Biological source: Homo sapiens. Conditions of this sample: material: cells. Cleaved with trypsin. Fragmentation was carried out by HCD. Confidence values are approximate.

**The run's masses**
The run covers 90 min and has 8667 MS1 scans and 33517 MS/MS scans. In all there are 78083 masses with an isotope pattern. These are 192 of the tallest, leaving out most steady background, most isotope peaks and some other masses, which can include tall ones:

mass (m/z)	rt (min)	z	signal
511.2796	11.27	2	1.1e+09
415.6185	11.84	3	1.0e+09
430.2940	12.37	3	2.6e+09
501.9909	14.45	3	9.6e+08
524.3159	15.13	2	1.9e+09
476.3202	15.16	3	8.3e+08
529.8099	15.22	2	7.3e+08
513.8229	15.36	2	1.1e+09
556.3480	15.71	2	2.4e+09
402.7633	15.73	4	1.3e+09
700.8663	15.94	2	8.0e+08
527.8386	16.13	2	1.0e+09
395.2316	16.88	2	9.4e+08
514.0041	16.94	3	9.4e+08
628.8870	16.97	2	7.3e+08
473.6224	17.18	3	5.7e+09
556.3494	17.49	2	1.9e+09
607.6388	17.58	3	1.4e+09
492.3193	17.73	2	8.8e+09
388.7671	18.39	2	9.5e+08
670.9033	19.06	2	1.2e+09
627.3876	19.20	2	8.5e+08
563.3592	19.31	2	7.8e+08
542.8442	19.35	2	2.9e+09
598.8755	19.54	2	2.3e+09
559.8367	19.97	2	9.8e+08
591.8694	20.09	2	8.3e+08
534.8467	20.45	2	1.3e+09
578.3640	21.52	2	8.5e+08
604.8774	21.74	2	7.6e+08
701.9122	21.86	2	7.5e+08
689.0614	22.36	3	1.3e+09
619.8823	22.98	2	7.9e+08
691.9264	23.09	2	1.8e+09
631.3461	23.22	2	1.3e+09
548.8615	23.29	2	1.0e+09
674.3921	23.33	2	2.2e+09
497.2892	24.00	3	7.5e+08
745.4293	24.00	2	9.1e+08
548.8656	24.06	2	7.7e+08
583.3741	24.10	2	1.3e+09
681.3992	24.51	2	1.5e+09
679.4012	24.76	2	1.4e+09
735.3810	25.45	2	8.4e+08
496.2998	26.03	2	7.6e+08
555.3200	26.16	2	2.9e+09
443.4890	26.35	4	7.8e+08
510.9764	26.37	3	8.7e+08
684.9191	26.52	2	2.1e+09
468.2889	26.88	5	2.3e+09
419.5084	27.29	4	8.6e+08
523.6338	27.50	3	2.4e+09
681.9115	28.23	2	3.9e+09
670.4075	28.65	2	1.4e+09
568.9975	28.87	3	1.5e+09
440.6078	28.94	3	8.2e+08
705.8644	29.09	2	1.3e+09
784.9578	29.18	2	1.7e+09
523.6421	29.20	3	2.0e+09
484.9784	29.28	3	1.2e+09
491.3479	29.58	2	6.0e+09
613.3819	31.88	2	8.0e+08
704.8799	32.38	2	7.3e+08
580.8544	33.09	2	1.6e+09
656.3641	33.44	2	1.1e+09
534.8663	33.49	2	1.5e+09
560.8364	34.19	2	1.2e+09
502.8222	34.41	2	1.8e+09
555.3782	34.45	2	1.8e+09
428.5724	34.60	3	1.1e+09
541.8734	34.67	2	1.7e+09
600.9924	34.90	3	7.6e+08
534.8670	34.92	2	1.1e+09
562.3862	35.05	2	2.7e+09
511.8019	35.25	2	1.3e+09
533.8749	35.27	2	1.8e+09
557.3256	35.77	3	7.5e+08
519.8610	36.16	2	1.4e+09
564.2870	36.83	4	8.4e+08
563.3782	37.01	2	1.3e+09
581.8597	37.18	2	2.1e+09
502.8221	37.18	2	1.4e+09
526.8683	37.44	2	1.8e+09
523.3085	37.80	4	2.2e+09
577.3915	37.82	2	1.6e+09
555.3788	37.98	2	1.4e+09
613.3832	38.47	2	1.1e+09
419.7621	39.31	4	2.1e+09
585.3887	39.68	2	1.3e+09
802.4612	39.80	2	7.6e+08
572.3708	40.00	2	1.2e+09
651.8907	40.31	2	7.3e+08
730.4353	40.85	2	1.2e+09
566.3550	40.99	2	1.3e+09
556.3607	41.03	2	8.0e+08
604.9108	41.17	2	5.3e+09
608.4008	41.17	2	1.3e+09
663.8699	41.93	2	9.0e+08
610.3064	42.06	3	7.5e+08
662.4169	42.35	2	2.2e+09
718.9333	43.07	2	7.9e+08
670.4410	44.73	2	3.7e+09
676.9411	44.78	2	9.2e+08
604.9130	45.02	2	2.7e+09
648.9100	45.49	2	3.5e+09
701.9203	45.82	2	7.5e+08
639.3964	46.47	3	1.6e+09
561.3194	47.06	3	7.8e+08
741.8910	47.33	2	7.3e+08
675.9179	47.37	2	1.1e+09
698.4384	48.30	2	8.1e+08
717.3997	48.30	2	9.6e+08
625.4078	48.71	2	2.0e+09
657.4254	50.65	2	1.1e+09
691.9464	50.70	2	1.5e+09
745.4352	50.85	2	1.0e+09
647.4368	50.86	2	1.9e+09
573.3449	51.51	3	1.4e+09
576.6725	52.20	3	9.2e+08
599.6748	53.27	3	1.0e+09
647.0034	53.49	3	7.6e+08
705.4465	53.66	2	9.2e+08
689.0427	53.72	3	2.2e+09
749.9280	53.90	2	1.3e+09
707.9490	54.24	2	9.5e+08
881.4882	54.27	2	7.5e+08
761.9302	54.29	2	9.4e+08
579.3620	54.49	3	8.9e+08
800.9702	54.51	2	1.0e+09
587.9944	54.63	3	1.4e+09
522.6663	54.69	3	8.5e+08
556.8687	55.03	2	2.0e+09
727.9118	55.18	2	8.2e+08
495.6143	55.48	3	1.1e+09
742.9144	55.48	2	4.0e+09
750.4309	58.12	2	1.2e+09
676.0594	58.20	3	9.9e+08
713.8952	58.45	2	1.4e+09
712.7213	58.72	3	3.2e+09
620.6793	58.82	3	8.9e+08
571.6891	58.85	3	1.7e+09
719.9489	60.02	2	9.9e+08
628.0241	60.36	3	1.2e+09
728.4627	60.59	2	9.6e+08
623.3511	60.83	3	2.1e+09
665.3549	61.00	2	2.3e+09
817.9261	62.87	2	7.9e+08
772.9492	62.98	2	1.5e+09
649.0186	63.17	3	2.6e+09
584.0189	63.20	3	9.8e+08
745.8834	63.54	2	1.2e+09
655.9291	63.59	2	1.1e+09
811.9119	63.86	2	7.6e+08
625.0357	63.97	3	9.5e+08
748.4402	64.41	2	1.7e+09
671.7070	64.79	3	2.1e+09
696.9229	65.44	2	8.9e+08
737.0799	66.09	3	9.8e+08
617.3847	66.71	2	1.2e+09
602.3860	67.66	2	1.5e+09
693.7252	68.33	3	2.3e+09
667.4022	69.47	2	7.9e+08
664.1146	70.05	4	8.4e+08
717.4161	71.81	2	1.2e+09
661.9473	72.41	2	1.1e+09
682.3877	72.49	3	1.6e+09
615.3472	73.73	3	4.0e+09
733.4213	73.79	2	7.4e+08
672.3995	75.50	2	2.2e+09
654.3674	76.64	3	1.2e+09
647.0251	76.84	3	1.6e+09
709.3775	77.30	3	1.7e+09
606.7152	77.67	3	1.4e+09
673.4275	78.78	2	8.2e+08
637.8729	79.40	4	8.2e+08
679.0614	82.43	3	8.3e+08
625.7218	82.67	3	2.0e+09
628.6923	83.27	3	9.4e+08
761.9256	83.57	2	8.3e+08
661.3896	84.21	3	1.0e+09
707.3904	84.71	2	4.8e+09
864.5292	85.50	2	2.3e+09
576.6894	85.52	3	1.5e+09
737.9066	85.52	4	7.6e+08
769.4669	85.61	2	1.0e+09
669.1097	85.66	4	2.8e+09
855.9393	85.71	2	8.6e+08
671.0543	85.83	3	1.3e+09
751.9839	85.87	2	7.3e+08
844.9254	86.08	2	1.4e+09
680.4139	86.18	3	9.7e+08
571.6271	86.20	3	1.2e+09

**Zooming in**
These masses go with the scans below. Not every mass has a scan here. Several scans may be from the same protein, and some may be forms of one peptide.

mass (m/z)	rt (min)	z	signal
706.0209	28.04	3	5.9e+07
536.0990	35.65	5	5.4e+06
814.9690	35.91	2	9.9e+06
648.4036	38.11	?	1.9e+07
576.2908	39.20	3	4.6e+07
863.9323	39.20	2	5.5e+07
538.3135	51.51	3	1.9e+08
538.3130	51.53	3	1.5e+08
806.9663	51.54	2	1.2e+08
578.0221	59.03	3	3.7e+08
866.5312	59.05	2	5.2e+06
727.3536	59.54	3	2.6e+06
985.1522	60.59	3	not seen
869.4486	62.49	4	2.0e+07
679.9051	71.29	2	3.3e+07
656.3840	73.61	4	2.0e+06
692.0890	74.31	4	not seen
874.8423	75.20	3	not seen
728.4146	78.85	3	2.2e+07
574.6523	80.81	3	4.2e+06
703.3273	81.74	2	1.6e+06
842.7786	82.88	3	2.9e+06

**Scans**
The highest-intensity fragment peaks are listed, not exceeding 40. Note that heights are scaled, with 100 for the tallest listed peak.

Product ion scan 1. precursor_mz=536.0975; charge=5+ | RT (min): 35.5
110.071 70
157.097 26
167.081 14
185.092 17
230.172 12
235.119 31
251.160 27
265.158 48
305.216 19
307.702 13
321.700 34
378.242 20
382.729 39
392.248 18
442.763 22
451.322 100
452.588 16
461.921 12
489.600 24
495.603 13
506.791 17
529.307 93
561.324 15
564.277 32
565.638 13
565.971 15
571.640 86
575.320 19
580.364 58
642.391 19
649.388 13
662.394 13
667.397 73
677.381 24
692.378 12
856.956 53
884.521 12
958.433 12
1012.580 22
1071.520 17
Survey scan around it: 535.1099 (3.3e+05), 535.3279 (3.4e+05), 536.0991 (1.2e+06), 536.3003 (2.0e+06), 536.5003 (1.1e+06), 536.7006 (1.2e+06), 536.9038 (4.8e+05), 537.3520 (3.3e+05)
Sequences that fit: {"[+304.2071]-SHILEQHPHTLDLSPSEK[+304.2071]": "secure"}
Peak identities: 451.32 is y1, 529.31 is b2, 571.64 is b12(3+), 667.40 is y3, 110.07 is imm H, 580.36 is y2, 856.96 is b12(2+), 265.16 is b2(2+), 382.73 is y4(2+), 321.70 is b3(2+), 564.28 is int PHTLD, 235.12 is int HP, 157.10 is int SP-CO, 442.76 is b5(2+), 1012.58 is b6, 378.24 is b4(2+), 305.22 is intact tag, 642.39 is b3, 575.32 is b7(2+), 392.25 is b1, 185.09 is int SP, 506.79 is b6(2+), 167.08 is int SP-H2O, 649.39 is y3-H2O, 495.60 is b10(3+), 461.92 is b9(3+), 692.38 is b9(2+), 884.52 is b5

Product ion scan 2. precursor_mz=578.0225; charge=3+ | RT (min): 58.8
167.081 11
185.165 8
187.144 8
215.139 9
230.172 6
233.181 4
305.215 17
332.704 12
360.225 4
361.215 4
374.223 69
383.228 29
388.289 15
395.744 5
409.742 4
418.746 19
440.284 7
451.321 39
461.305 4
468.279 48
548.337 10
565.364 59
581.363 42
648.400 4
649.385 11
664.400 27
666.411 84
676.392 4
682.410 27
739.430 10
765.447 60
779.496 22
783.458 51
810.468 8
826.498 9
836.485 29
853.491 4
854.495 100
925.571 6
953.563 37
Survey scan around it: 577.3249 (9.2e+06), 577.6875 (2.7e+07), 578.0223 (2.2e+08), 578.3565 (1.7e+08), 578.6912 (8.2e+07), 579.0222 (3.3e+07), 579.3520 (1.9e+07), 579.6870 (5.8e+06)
Sequences that fit: {"[+304.2071]-YLTTAVITNK[+304.2071]": "secure"}
Peak identities: 854.50 is b5, 666.41 is y3, 765.45 is b4-H2O, 565.36 is y2, 783.46 is b4, 468.28 is b1, 581.36 is b2, 451.32 is y1, 953.56 is b6, 836.49 is b5-H2O, 664.40 is b3-H2O, 682.41 is b3, 779.50 is y4, 305.22 is intact tag, 649.39 is y3-NH3, 548.34 is y2-NH3, 215.14 is int LT, 826.50 is a5, 187.14 is int LT-CO, 440.28 is a1, 925.57 is a6, 648.40 is y3-H2O

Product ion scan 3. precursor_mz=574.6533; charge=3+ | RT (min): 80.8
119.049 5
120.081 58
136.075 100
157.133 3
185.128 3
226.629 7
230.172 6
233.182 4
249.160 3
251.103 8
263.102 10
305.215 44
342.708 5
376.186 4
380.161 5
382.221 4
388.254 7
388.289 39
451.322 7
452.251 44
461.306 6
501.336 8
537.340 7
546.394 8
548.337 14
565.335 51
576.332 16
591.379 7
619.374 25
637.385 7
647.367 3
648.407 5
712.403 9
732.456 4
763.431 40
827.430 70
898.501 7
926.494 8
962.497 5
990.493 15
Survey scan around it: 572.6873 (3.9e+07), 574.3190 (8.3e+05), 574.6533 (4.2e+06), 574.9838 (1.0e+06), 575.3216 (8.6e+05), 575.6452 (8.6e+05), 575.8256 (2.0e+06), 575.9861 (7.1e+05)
Sequences that fit: {"[+304.2071]-M[+15.9949]LFDYLAD[-18.0106]K[+304.2071]": "probable"}
Peak identities: 136.08 is imm Y, 827.43 is b4, 120.08 is imm F, 565.34 is b2, 452.25 is b1, 305.22 is intact tag, 763.43 is b4-CH4SO, 619.37 is y3, 990.49 is b5, 548.34 is y2, 263.10 is int FD, 712.40 is b3, 501.34 is b2-CH4SO, 926.49 is b5-CH4SO, 537.34 is a2, 451.32 is y1, 962.50 is a5, 648.41 is b3-CH4SO, 732.46 is y4, 376.19 is int LFD, 185.13 is int LA, 157.13 is int LA-CO

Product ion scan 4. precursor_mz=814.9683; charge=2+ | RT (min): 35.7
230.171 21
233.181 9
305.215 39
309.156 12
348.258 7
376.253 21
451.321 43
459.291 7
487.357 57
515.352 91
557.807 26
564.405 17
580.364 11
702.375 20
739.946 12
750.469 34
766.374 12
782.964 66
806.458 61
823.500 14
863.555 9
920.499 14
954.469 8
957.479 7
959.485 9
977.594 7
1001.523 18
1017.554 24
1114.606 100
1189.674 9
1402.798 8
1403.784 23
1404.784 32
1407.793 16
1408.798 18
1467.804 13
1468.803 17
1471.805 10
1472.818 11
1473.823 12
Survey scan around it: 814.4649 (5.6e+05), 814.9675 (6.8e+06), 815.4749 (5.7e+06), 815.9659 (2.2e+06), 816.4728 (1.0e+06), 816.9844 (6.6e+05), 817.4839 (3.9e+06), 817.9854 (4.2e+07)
Sequences that fit: {"[+304.2071]-AM[+15.9949]ENIGELK[+304.2071]": "probable"}
Peak identities: 1114.61 is b8-CH4SO, 782.96 is parent-CH4SO(2+), 806.46 is parent-NH3(2+), 451.32 is y1, 305.22 is intact tag, 750.47 is y4, 376.25 is b1, 702.38 is b4-CH4SO, 1001.52 is b7-CH4SO, 564.41 is y2, 766.37 is b4, 1189.67 is y8-CH4SO, 863.56 is y5, 977.59 is y6, 348.26 is a1, 459.29 is b2-CH4SO

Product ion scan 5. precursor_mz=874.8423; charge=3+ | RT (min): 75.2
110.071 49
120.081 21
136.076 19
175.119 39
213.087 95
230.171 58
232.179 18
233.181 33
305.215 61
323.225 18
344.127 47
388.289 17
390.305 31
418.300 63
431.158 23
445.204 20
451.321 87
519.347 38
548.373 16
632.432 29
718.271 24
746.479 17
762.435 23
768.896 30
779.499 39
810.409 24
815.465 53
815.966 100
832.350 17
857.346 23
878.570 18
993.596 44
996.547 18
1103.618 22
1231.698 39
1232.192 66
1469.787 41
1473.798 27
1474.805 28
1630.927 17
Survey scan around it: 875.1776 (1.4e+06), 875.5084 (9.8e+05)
Sequences that fit: {"[+304.2071]-LTLFVN[+0.9840]GQPRPLESSQVK[+304.2071]": "probable"}
Peak identities: 815.97 is y12(2+)+i, 451.32 is y1, 418.30 is b1, 305.22 is intact tag, 815.47 is y12(2+), 993.60 is b6, 779.50 is b4, 519.35 is b2, 390.31 is a1, 632.43 is b3, 120.08 is imm F, 878.57 is b5

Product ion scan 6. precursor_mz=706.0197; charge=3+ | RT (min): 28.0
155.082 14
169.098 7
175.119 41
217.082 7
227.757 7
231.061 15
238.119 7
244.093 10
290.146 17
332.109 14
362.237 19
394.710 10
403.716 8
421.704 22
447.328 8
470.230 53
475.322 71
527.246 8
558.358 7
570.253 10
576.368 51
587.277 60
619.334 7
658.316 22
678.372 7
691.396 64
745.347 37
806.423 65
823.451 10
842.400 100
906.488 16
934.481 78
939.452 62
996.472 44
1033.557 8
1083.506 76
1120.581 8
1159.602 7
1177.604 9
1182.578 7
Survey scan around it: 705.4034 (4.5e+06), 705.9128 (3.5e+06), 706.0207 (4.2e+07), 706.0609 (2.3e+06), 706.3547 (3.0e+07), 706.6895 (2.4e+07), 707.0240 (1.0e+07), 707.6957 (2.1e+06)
Sequences that fit: {"[+304.2071]-GLTDDQVSGPPSAPAEDR": "secure"}
Peak identities: 842.40 is y8, 934.48 is b6, 1083.51 is y11, 475.32 is b2, 806.42 is b5, 691.40 is b4, 939.45 is y9, 587.28 is y5, 470.23 is y9(2+), 576.37 is b3, 996.47 is y10, 175.12 is y1, 745.35 is y7, 658.32 is y6, 421.70 is y8(2+), 362.24 is b1, 290.15 is y2, 906.49 is a6, 231.06 is int DD, 332.11 is int TDD, 155.08 is int GP, 244.09 is int DQ, 570.25 is y5-NH3, 1177.60 is b9, 1033.56 is b7, 447.33 is a2, 1120.58 is b8, 169.10 is int AP, 1182.58 is y12, 217.08 is int TD, 558.36 is b3-H2O, 1159.60 is b9-H2O

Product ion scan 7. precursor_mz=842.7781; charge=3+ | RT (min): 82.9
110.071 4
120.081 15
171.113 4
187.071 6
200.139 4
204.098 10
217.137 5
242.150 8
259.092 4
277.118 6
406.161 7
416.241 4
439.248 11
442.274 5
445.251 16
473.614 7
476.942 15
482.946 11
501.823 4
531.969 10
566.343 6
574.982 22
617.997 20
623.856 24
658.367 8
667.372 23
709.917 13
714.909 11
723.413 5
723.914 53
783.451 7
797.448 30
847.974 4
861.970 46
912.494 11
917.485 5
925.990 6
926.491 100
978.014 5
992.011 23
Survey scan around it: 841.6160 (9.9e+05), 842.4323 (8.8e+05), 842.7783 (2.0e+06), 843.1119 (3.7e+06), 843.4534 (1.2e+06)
Sequences that fit: {"[+304.2071]-HK[+304.2071]QEDSLFEEMLQVAN": "secure"}
Peak identities: 926.49 is b10(2+), 723.91 is b7(2+), 861.97 is b9(2+), 797.45 is b8(2+), 623.86 is b5(2+), 992.01 is b11(2+), 667.37 is b6(2+), 120.08 is imm F, 714.91 is b7-H2O(2+), 204.10 is y2, 658.37 is b6-H2O(2+), 242.15 is int LQ, 406.16 is int FEE, 566.34 is b4(2+), 277.12 is int FE, 187.07 is y2-NH3, 917.49 is b10-H2O(2+), 442.27 is b1, 259.09 is int EE, 110.07 is imm H, 501.82 is b3(2+), 171.11 is int VA

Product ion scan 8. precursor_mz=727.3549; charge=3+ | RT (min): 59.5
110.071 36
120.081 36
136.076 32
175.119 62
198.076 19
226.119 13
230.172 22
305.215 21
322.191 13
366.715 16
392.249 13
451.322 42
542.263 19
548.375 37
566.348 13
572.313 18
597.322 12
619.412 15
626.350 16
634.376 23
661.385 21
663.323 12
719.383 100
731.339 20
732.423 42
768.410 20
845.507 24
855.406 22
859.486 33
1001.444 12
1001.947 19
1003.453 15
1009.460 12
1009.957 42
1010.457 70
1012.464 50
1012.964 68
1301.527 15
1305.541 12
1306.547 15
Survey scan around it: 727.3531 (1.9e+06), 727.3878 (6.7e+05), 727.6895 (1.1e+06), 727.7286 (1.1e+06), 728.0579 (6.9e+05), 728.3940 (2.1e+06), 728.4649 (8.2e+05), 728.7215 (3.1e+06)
Sequences that fit: {"[+304.2071]-YEEELEINDFPQTAR and a sodium ion in place of a proton (+21.982 Da), position not fixed by the fragments": "uncertain"}
Peak identities: 719.38 is y6, 175.12 is y1, 120.08 is imm F, 136.08 is imm Y, 855.41 is b4, 305.22 is intact tag, 542.26 is y9(2+), 572.31 is y5, 597.32 is b2, 663.32 is y11(2+)

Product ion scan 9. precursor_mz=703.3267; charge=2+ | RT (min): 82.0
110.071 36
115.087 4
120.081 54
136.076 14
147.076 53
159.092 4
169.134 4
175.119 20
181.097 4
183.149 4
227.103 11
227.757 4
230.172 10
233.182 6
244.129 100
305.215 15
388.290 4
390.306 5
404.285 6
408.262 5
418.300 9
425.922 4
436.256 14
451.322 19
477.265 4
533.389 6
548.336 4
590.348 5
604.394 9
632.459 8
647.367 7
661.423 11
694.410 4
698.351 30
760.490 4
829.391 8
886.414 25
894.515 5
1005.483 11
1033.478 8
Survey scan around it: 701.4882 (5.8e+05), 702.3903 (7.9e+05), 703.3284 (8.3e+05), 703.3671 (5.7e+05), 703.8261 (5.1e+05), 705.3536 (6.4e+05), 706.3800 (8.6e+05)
Sequences that fit: {"[+304.2071]-MFDMGFEPQ": "secure"}
Peak identities: 244.13 is y2, 120.08 is imm F, 147.08 is y1, 698.35 is b3, 886.41 is b5, 305.22 is intact tag, 436.26 is b1, 227.10 is y2-NH3, 1005.48 is a6, 829.39 is b4, 1033.48 is b6, 408.26 is a1

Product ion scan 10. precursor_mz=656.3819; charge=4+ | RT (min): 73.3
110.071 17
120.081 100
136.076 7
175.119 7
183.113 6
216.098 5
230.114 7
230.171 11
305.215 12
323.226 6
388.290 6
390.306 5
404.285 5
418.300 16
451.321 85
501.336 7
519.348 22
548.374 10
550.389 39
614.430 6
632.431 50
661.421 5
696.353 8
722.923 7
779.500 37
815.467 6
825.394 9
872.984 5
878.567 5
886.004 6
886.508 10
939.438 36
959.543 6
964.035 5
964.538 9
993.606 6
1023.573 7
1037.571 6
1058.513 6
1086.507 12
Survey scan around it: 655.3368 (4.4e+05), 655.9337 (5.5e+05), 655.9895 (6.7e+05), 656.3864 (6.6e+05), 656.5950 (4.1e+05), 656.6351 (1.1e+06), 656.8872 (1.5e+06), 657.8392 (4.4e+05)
The same neutral mass as scan 5, at another charge, but 2 min earlier. Recurring here: that scan's b1, b2, b3, b4, b5, b6, y1 and y12(2+).
Sequences that fit: {"[+304.2071]-LTLFVN[+0.9840]GQPRPLESSQVK[+304.2071]": "secure"}
Peak identities: 120.08 is imm F, 451.32 is y1, 632.43 is b3, 550.39 is y2, 779.50 is b4, 519.35 is b2, 418.30 is b1, 305.22 is intact tag, 886.51 is b13(2+)+i, 964.54 is y6-NH3, 501.34 is b2-H2O, 722.92 is y10(2+), 815.47 is y12(2+), 993.61 is b6, 886.00 is b13(2+), 216.10 is int SQ, 878.57 is b5, 872.98 is y13(2+), 390.31 is a1, 964.04 is b15-H2O(2+), 661.42 is y3-NH3

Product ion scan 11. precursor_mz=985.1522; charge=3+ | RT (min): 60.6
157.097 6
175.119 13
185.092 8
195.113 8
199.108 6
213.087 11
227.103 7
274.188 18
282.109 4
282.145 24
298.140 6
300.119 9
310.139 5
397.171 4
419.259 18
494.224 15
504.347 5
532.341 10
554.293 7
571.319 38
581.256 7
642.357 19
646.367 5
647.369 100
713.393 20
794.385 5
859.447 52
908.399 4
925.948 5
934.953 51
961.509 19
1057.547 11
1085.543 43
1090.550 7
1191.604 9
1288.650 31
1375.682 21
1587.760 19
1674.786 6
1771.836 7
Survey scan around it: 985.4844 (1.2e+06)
Sequences that fit: {"[+304.2071]-NLDPDPEPPSPDSPTETFAAPAEVR": "secure"}
Peak identities: 647.37 is b3, 859.45 is b5, 934.95 is y18(2+), 1085.54 is b7, 571.32 is y5, 1288.65 is y12, 282.15 is int PPS, 1375.68 is y13, 713.39 is y7, 1587.76 is y15, 961.51 is y9, 642.36 is y6, 274.19 is y2, 419.26 is b1, 494.22 is int PPSPD, 175.12 is y1, 213.09 is int DP, 1057.55 is a7, 532.34 is b2, 300.12 is int SPD, 1191.60 is y11, 195.11 is int PP, 185.09 is int PS, 1090.55 is y10, 1771.84 is y17, 581.26 is int PPSPDS, 227.10 is int PE, 554.29 is y5-NH3, 1674.79 is y16, 199.11 is int PT, 298.14 is int PAE, 157.10 is int PS-CO, 925.95 is y18-H2O(2+), 504.35 is a2, 794.39 is y15(2+), 310.14 is int PDP, 397.17 is int PSPD, 282.11 is int SPD-H2O

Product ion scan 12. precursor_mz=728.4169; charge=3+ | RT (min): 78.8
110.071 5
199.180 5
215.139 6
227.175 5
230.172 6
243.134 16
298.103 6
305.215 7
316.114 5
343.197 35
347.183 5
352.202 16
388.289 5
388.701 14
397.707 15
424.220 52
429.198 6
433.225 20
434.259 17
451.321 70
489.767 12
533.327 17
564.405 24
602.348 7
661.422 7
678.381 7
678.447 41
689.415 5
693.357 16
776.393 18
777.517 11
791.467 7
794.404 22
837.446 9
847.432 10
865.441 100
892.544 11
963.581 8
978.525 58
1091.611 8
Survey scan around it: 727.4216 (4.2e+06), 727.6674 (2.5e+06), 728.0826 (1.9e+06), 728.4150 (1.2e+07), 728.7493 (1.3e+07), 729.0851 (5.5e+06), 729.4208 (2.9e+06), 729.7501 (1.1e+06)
Sequences that fit: {"[+304.2071]-EVC[+57.0215]TALLEADVNIK[+304.2071]": "secure"}
Peak identities: 865.44 is b5, 451.32 is y1, 978.53 is b6, 678.45 is y3, 564.41 is y2, 794.40 is b4, 776.39 is b4-H2O, 434.26 is b1, 533.33 is b2, 243.13 is int LE, 693.36 is b3, 892.54 is y5, 777.52 is y4, 847.43 is b5-H2O, 837.45 is a5, 1091.61 is b7, 963.58 is y6, 305.22 is intact tag, 661.42 is y3-NH3, 298.10 is int EAD-H2O, 429.20 is int LEAD, 215.14 is int LE-CO, 199.18 is int LL-CO, 227.18 is int LL, 316.11 is int EAD

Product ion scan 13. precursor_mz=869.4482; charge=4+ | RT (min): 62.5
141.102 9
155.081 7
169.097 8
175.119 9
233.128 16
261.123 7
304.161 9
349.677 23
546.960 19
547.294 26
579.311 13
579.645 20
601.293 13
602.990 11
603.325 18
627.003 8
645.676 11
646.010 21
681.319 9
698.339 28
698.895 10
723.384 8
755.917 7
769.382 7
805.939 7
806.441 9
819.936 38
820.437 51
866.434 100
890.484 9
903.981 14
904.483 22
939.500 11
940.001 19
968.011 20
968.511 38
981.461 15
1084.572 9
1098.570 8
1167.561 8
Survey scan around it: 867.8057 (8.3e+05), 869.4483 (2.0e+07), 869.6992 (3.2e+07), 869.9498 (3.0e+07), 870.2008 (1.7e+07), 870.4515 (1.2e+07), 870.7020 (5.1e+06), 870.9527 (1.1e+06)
Sequences that fit: {"[+304.2071]-RLEWLQQHGGEPAAGPYLSVDPAPPAEER": "probable"}
Peak identities: 866.43 is y8, 820.44 is b11(2+)+i, 819.94 is b11(2+), 968.51 is b15(2+)+i, 698.34 is y6, 547.29 is b11(3+)+i, 349.68 is y6(2+), 904.48 is b13(2+)+i, 646.01 is b15(3+)+i, 968.01 is b15(2+), 579.65 is b12(3+)+i, 940.00 is b14(2+)+i, 546.96 is b11(3+), 603.33 is b13(3+)+i, 233.13 is int PY-CO, 981.46 is y9, 903.98 is b13(2+), 601.29 is y5, 579.31 is b12(3+), 645.68 is b15(3+), 939.50 is b14(2+), 602.99 is b13(3+), 681.32 is y6-NH3, 141.10 is int PA-CO, 304.16 is y2, 175.12 is y1, 1167.56 is y11, 169.10 is int PA, 261.12 is int PY, 769.38 is y7, 155.08 is int GP

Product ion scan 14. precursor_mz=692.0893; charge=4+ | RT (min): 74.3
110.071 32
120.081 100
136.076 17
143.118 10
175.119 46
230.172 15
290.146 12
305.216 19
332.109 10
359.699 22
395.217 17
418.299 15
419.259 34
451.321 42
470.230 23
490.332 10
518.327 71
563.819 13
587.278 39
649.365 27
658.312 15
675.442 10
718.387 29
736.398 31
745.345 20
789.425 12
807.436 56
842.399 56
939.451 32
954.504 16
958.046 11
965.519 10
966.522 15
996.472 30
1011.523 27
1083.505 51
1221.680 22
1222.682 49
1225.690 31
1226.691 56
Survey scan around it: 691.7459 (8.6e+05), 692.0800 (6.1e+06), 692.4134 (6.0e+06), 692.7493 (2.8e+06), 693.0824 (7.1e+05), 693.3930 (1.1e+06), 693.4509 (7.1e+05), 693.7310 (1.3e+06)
Compared with scan 6, this peptide measures about 649.29 Da heavier. Recurring here: scan 6's y5, y6, y7, y8, y9, y9(2+), y10 and y11. Shifted by that mass: that scan's b1 to 1011.52 (b7 here).
Sequences that fit: {"[+304.2071]-NVMSAFGLTDDQVSGPPSAPAEDR": "secure"}
Peak identities: 120.08 is imm F, 518.33 is b2, 842.40 is y8, 807.44 is b5, 1083.51 is y11, 175.12 is y1, 587.28 is y5, 419.26 is b1, 939.45 is y9, 736.40 is b4, 996.47 is y10, 718.39 is b4-H2O, 1011.52 is b7, 649.37 is b3, 470.23 is y9(2+), 745.35 is y7, 305.22 is intact tag, 954.50 is b6, 658.31 is y6, 290.15 is y2, 789.43 is b5-H2O, 490.33 is a2, 332.11 is int TDD

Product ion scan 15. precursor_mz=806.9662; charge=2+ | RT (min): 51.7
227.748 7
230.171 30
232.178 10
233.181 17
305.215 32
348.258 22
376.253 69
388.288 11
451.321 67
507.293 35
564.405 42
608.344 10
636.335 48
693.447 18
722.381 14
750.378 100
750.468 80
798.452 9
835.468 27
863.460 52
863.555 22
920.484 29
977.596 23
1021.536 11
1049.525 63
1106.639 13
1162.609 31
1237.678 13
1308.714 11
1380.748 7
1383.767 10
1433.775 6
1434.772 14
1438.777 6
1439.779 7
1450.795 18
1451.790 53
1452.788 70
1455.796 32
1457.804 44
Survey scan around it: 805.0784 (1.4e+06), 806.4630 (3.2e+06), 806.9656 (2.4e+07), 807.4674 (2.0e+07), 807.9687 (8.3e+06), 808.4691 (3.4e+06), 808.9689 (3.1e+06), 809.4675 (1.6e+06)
Compared with scan 4, this peptide measures about 16.00 Da lighter. Shared peaks include scan 4's b1, y1, y2, y4, y5 and y6. Shifted by that mass: that scan's b4 to 750.38.
Sequences that fit: {"[+304.2071]-AMENIGELK[+304.2071]": "secure"}
Peak identities: 750.38 is b4, 750.47 is y4, 376.25 is b1, 451.32 is y1, 1049.53 is b7, 863.46 is b5, 636.34 is b3, 564.41 is y2, 507.29 is b2, 305.22 is intact tag, 1162.61 is b8, 920.48 is b6, 835.47 is a5, 977.60 is y6, 863.56 is y5, 348.26 is a1, 693.45 is y3, 722.38 is a4, 1237.68 is y8, 1106.64 is y7, 1021.54 is a7, 608.34 is a3, 798.45 is parent-NH3(2+)

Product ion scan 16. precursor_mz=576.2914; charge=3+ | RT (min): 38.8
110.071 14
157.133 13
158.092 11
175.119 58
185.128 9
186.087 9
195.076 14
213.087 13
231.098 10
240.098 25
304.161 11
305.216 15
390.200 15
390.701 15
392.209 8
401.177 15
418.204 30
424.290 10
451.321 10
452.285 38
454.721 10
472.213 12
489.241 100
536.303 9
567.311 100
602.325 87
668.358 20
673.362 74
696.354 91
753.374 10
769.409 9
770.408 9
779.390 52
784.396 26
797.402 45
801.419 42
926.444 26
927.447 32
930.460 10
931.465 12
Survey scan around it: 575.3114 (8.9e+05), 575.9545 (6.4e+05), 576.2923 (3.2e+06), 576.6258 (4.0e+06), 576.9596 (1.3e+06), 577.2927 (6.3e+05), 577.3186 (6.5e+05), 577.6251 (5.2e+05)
Sequences that fit: {"[+304.2071]-FDETEQALANER": "secure"}
Peak identities: 567.31 is b2, 489.24 is y4, 696.35 is b3, 602.33 is y5, 673.36 is y6, 175.12 is y1, 779.39 is b4-H2O, 797.40 is b4, 801.42 is y7, 452.29 is b1, 418.20 is y3, 784.40 is y7-NH3, 926.44 is b5, 668.36 is a3, 305.22 is intact tag, 401.18 is y3-NH3, 213.09 is int ET-H2O, 157.13 is int AL-CO, 472.21 is y4-NH3, 158.09 is y1-NH3, 304.16 is y2, 231.10 is int ET, 930.46 is y8, 424.29 is a1, 185.13 is int AL, 769.41 is a4, 186.09 is int AN, 392.21 is y7-H2O(2+)

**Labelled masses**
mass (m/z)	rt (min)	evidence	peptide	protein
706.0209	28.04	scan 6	[+304.2071]-GLTDDQVSGPPSAPAEDR	TFG
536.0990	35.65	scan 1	[+304.2071]-SHILEQHPHTLDLSPSEK[+304.2071]	SPINDOC
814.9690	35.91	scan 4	[+304.2071]-AM[+15.9949]ENIGELK[+304.2071]	DDX46
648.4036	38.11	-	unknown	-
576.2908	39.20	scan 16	[+304.2071]-FDETEQALANER	DDX46
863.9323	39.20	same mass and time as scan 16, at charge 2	[+304.2071]-FDETEQALANER	DDX46
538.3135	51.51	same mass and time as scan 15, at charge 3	[+304.2071]-AMENIGELK[+304.2071]	DDX46
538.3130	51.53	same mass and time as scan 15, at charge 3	[+304.2071]-AMENIGELK[+304.2071]	DDX46
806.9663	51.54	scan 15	[+304.2071]-AMENIGELK[+304.2071]	DDX46
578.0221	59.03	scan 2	[+304.2071]-YLTTAVITNK[+304.2071]	EIF3E
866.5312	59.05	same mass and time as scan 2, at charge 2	[+304.2071]-YLTTAVITNK[+304.2071]	EIF3E
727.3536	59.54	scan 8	[+304.2071]-YEEELEINDFPQTAR with a sodium ion in place of a proton (+21.982 Da) (unlocalised) (only a guess)	DDX46, if the peptide is right
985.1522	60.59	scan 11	[+304.2071]-NLDPDPEPPSPDSPTETFAAPAEVR	SPINDOC
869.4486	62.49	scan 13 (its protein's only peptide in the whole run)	[+304.2071]-RLEWLQQHGGEPAAGPYLSVDPAPPAEER	DOHH (rests on one peptide)
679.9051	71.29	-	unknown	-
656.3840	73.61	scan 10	[+304.2071]-LTLFVN[+0.9840]GQPRPLESSQVK[+304.2071]	TFG
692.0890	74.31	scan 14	[+304.2071]-NVMSAFGLTDDQVSGPPSAPAEDR	TFG
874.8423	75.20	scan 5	[+304.2071]-LTLFVN[+0.9840]GQPRPLESSQVK[+304.2071]	TFG
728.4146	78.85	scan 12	[+304.2071]-EVC[+57.0215]TALLEADVNIK[+304.2071]	SRP54
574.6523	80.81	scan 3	[+304.2071]-M[+15.9949]LFDYLAD[-18.0106]K[+304.2071]	EIF3E
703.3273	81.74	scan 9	[+304.2071]-MFDMGFEPQ	DDX46
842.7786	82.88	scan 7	[+304.2071]-HK[+304.2071]QEDSLFEEMLQVAN	SRP54

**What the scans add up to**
- Scans 1 and 11: 2 peptides of Spindlin interactor and repressor of chromatin-binding protein (SPINDOC, Q9BUA3). These scans cover residues 108-125 and 239-263 of its 381 residues.
- Scans 2 and 3: 2 peptides of Eukaryotic translation initiation factor 3 subunit E (EIF3E, P60228). These scans cover residues 112-120 and 256-265 of its 445 residues.
- Scans 4, 9, 15 and 16: 3 peptides of Probable ATP-dependent RNA helicase DDX46 (DDX46, Q7L014). These scans cover residues 178-186, 534-542 and 780-791 of its 1031 residues. Scan 8 may belong here too.
- Scans 5, 6, 10 and 14: 3 peptides of Protein TFG (TFG, Q92734). These scans cover residues 86-103 and 180-203 of its 400 residues.
- Scans 7 and 12: 2 peptides of Signal recognition particle subunit SRP54 (SRP54, P61011). These scans cover residues 34-47 and 195-210 of its 504 residues.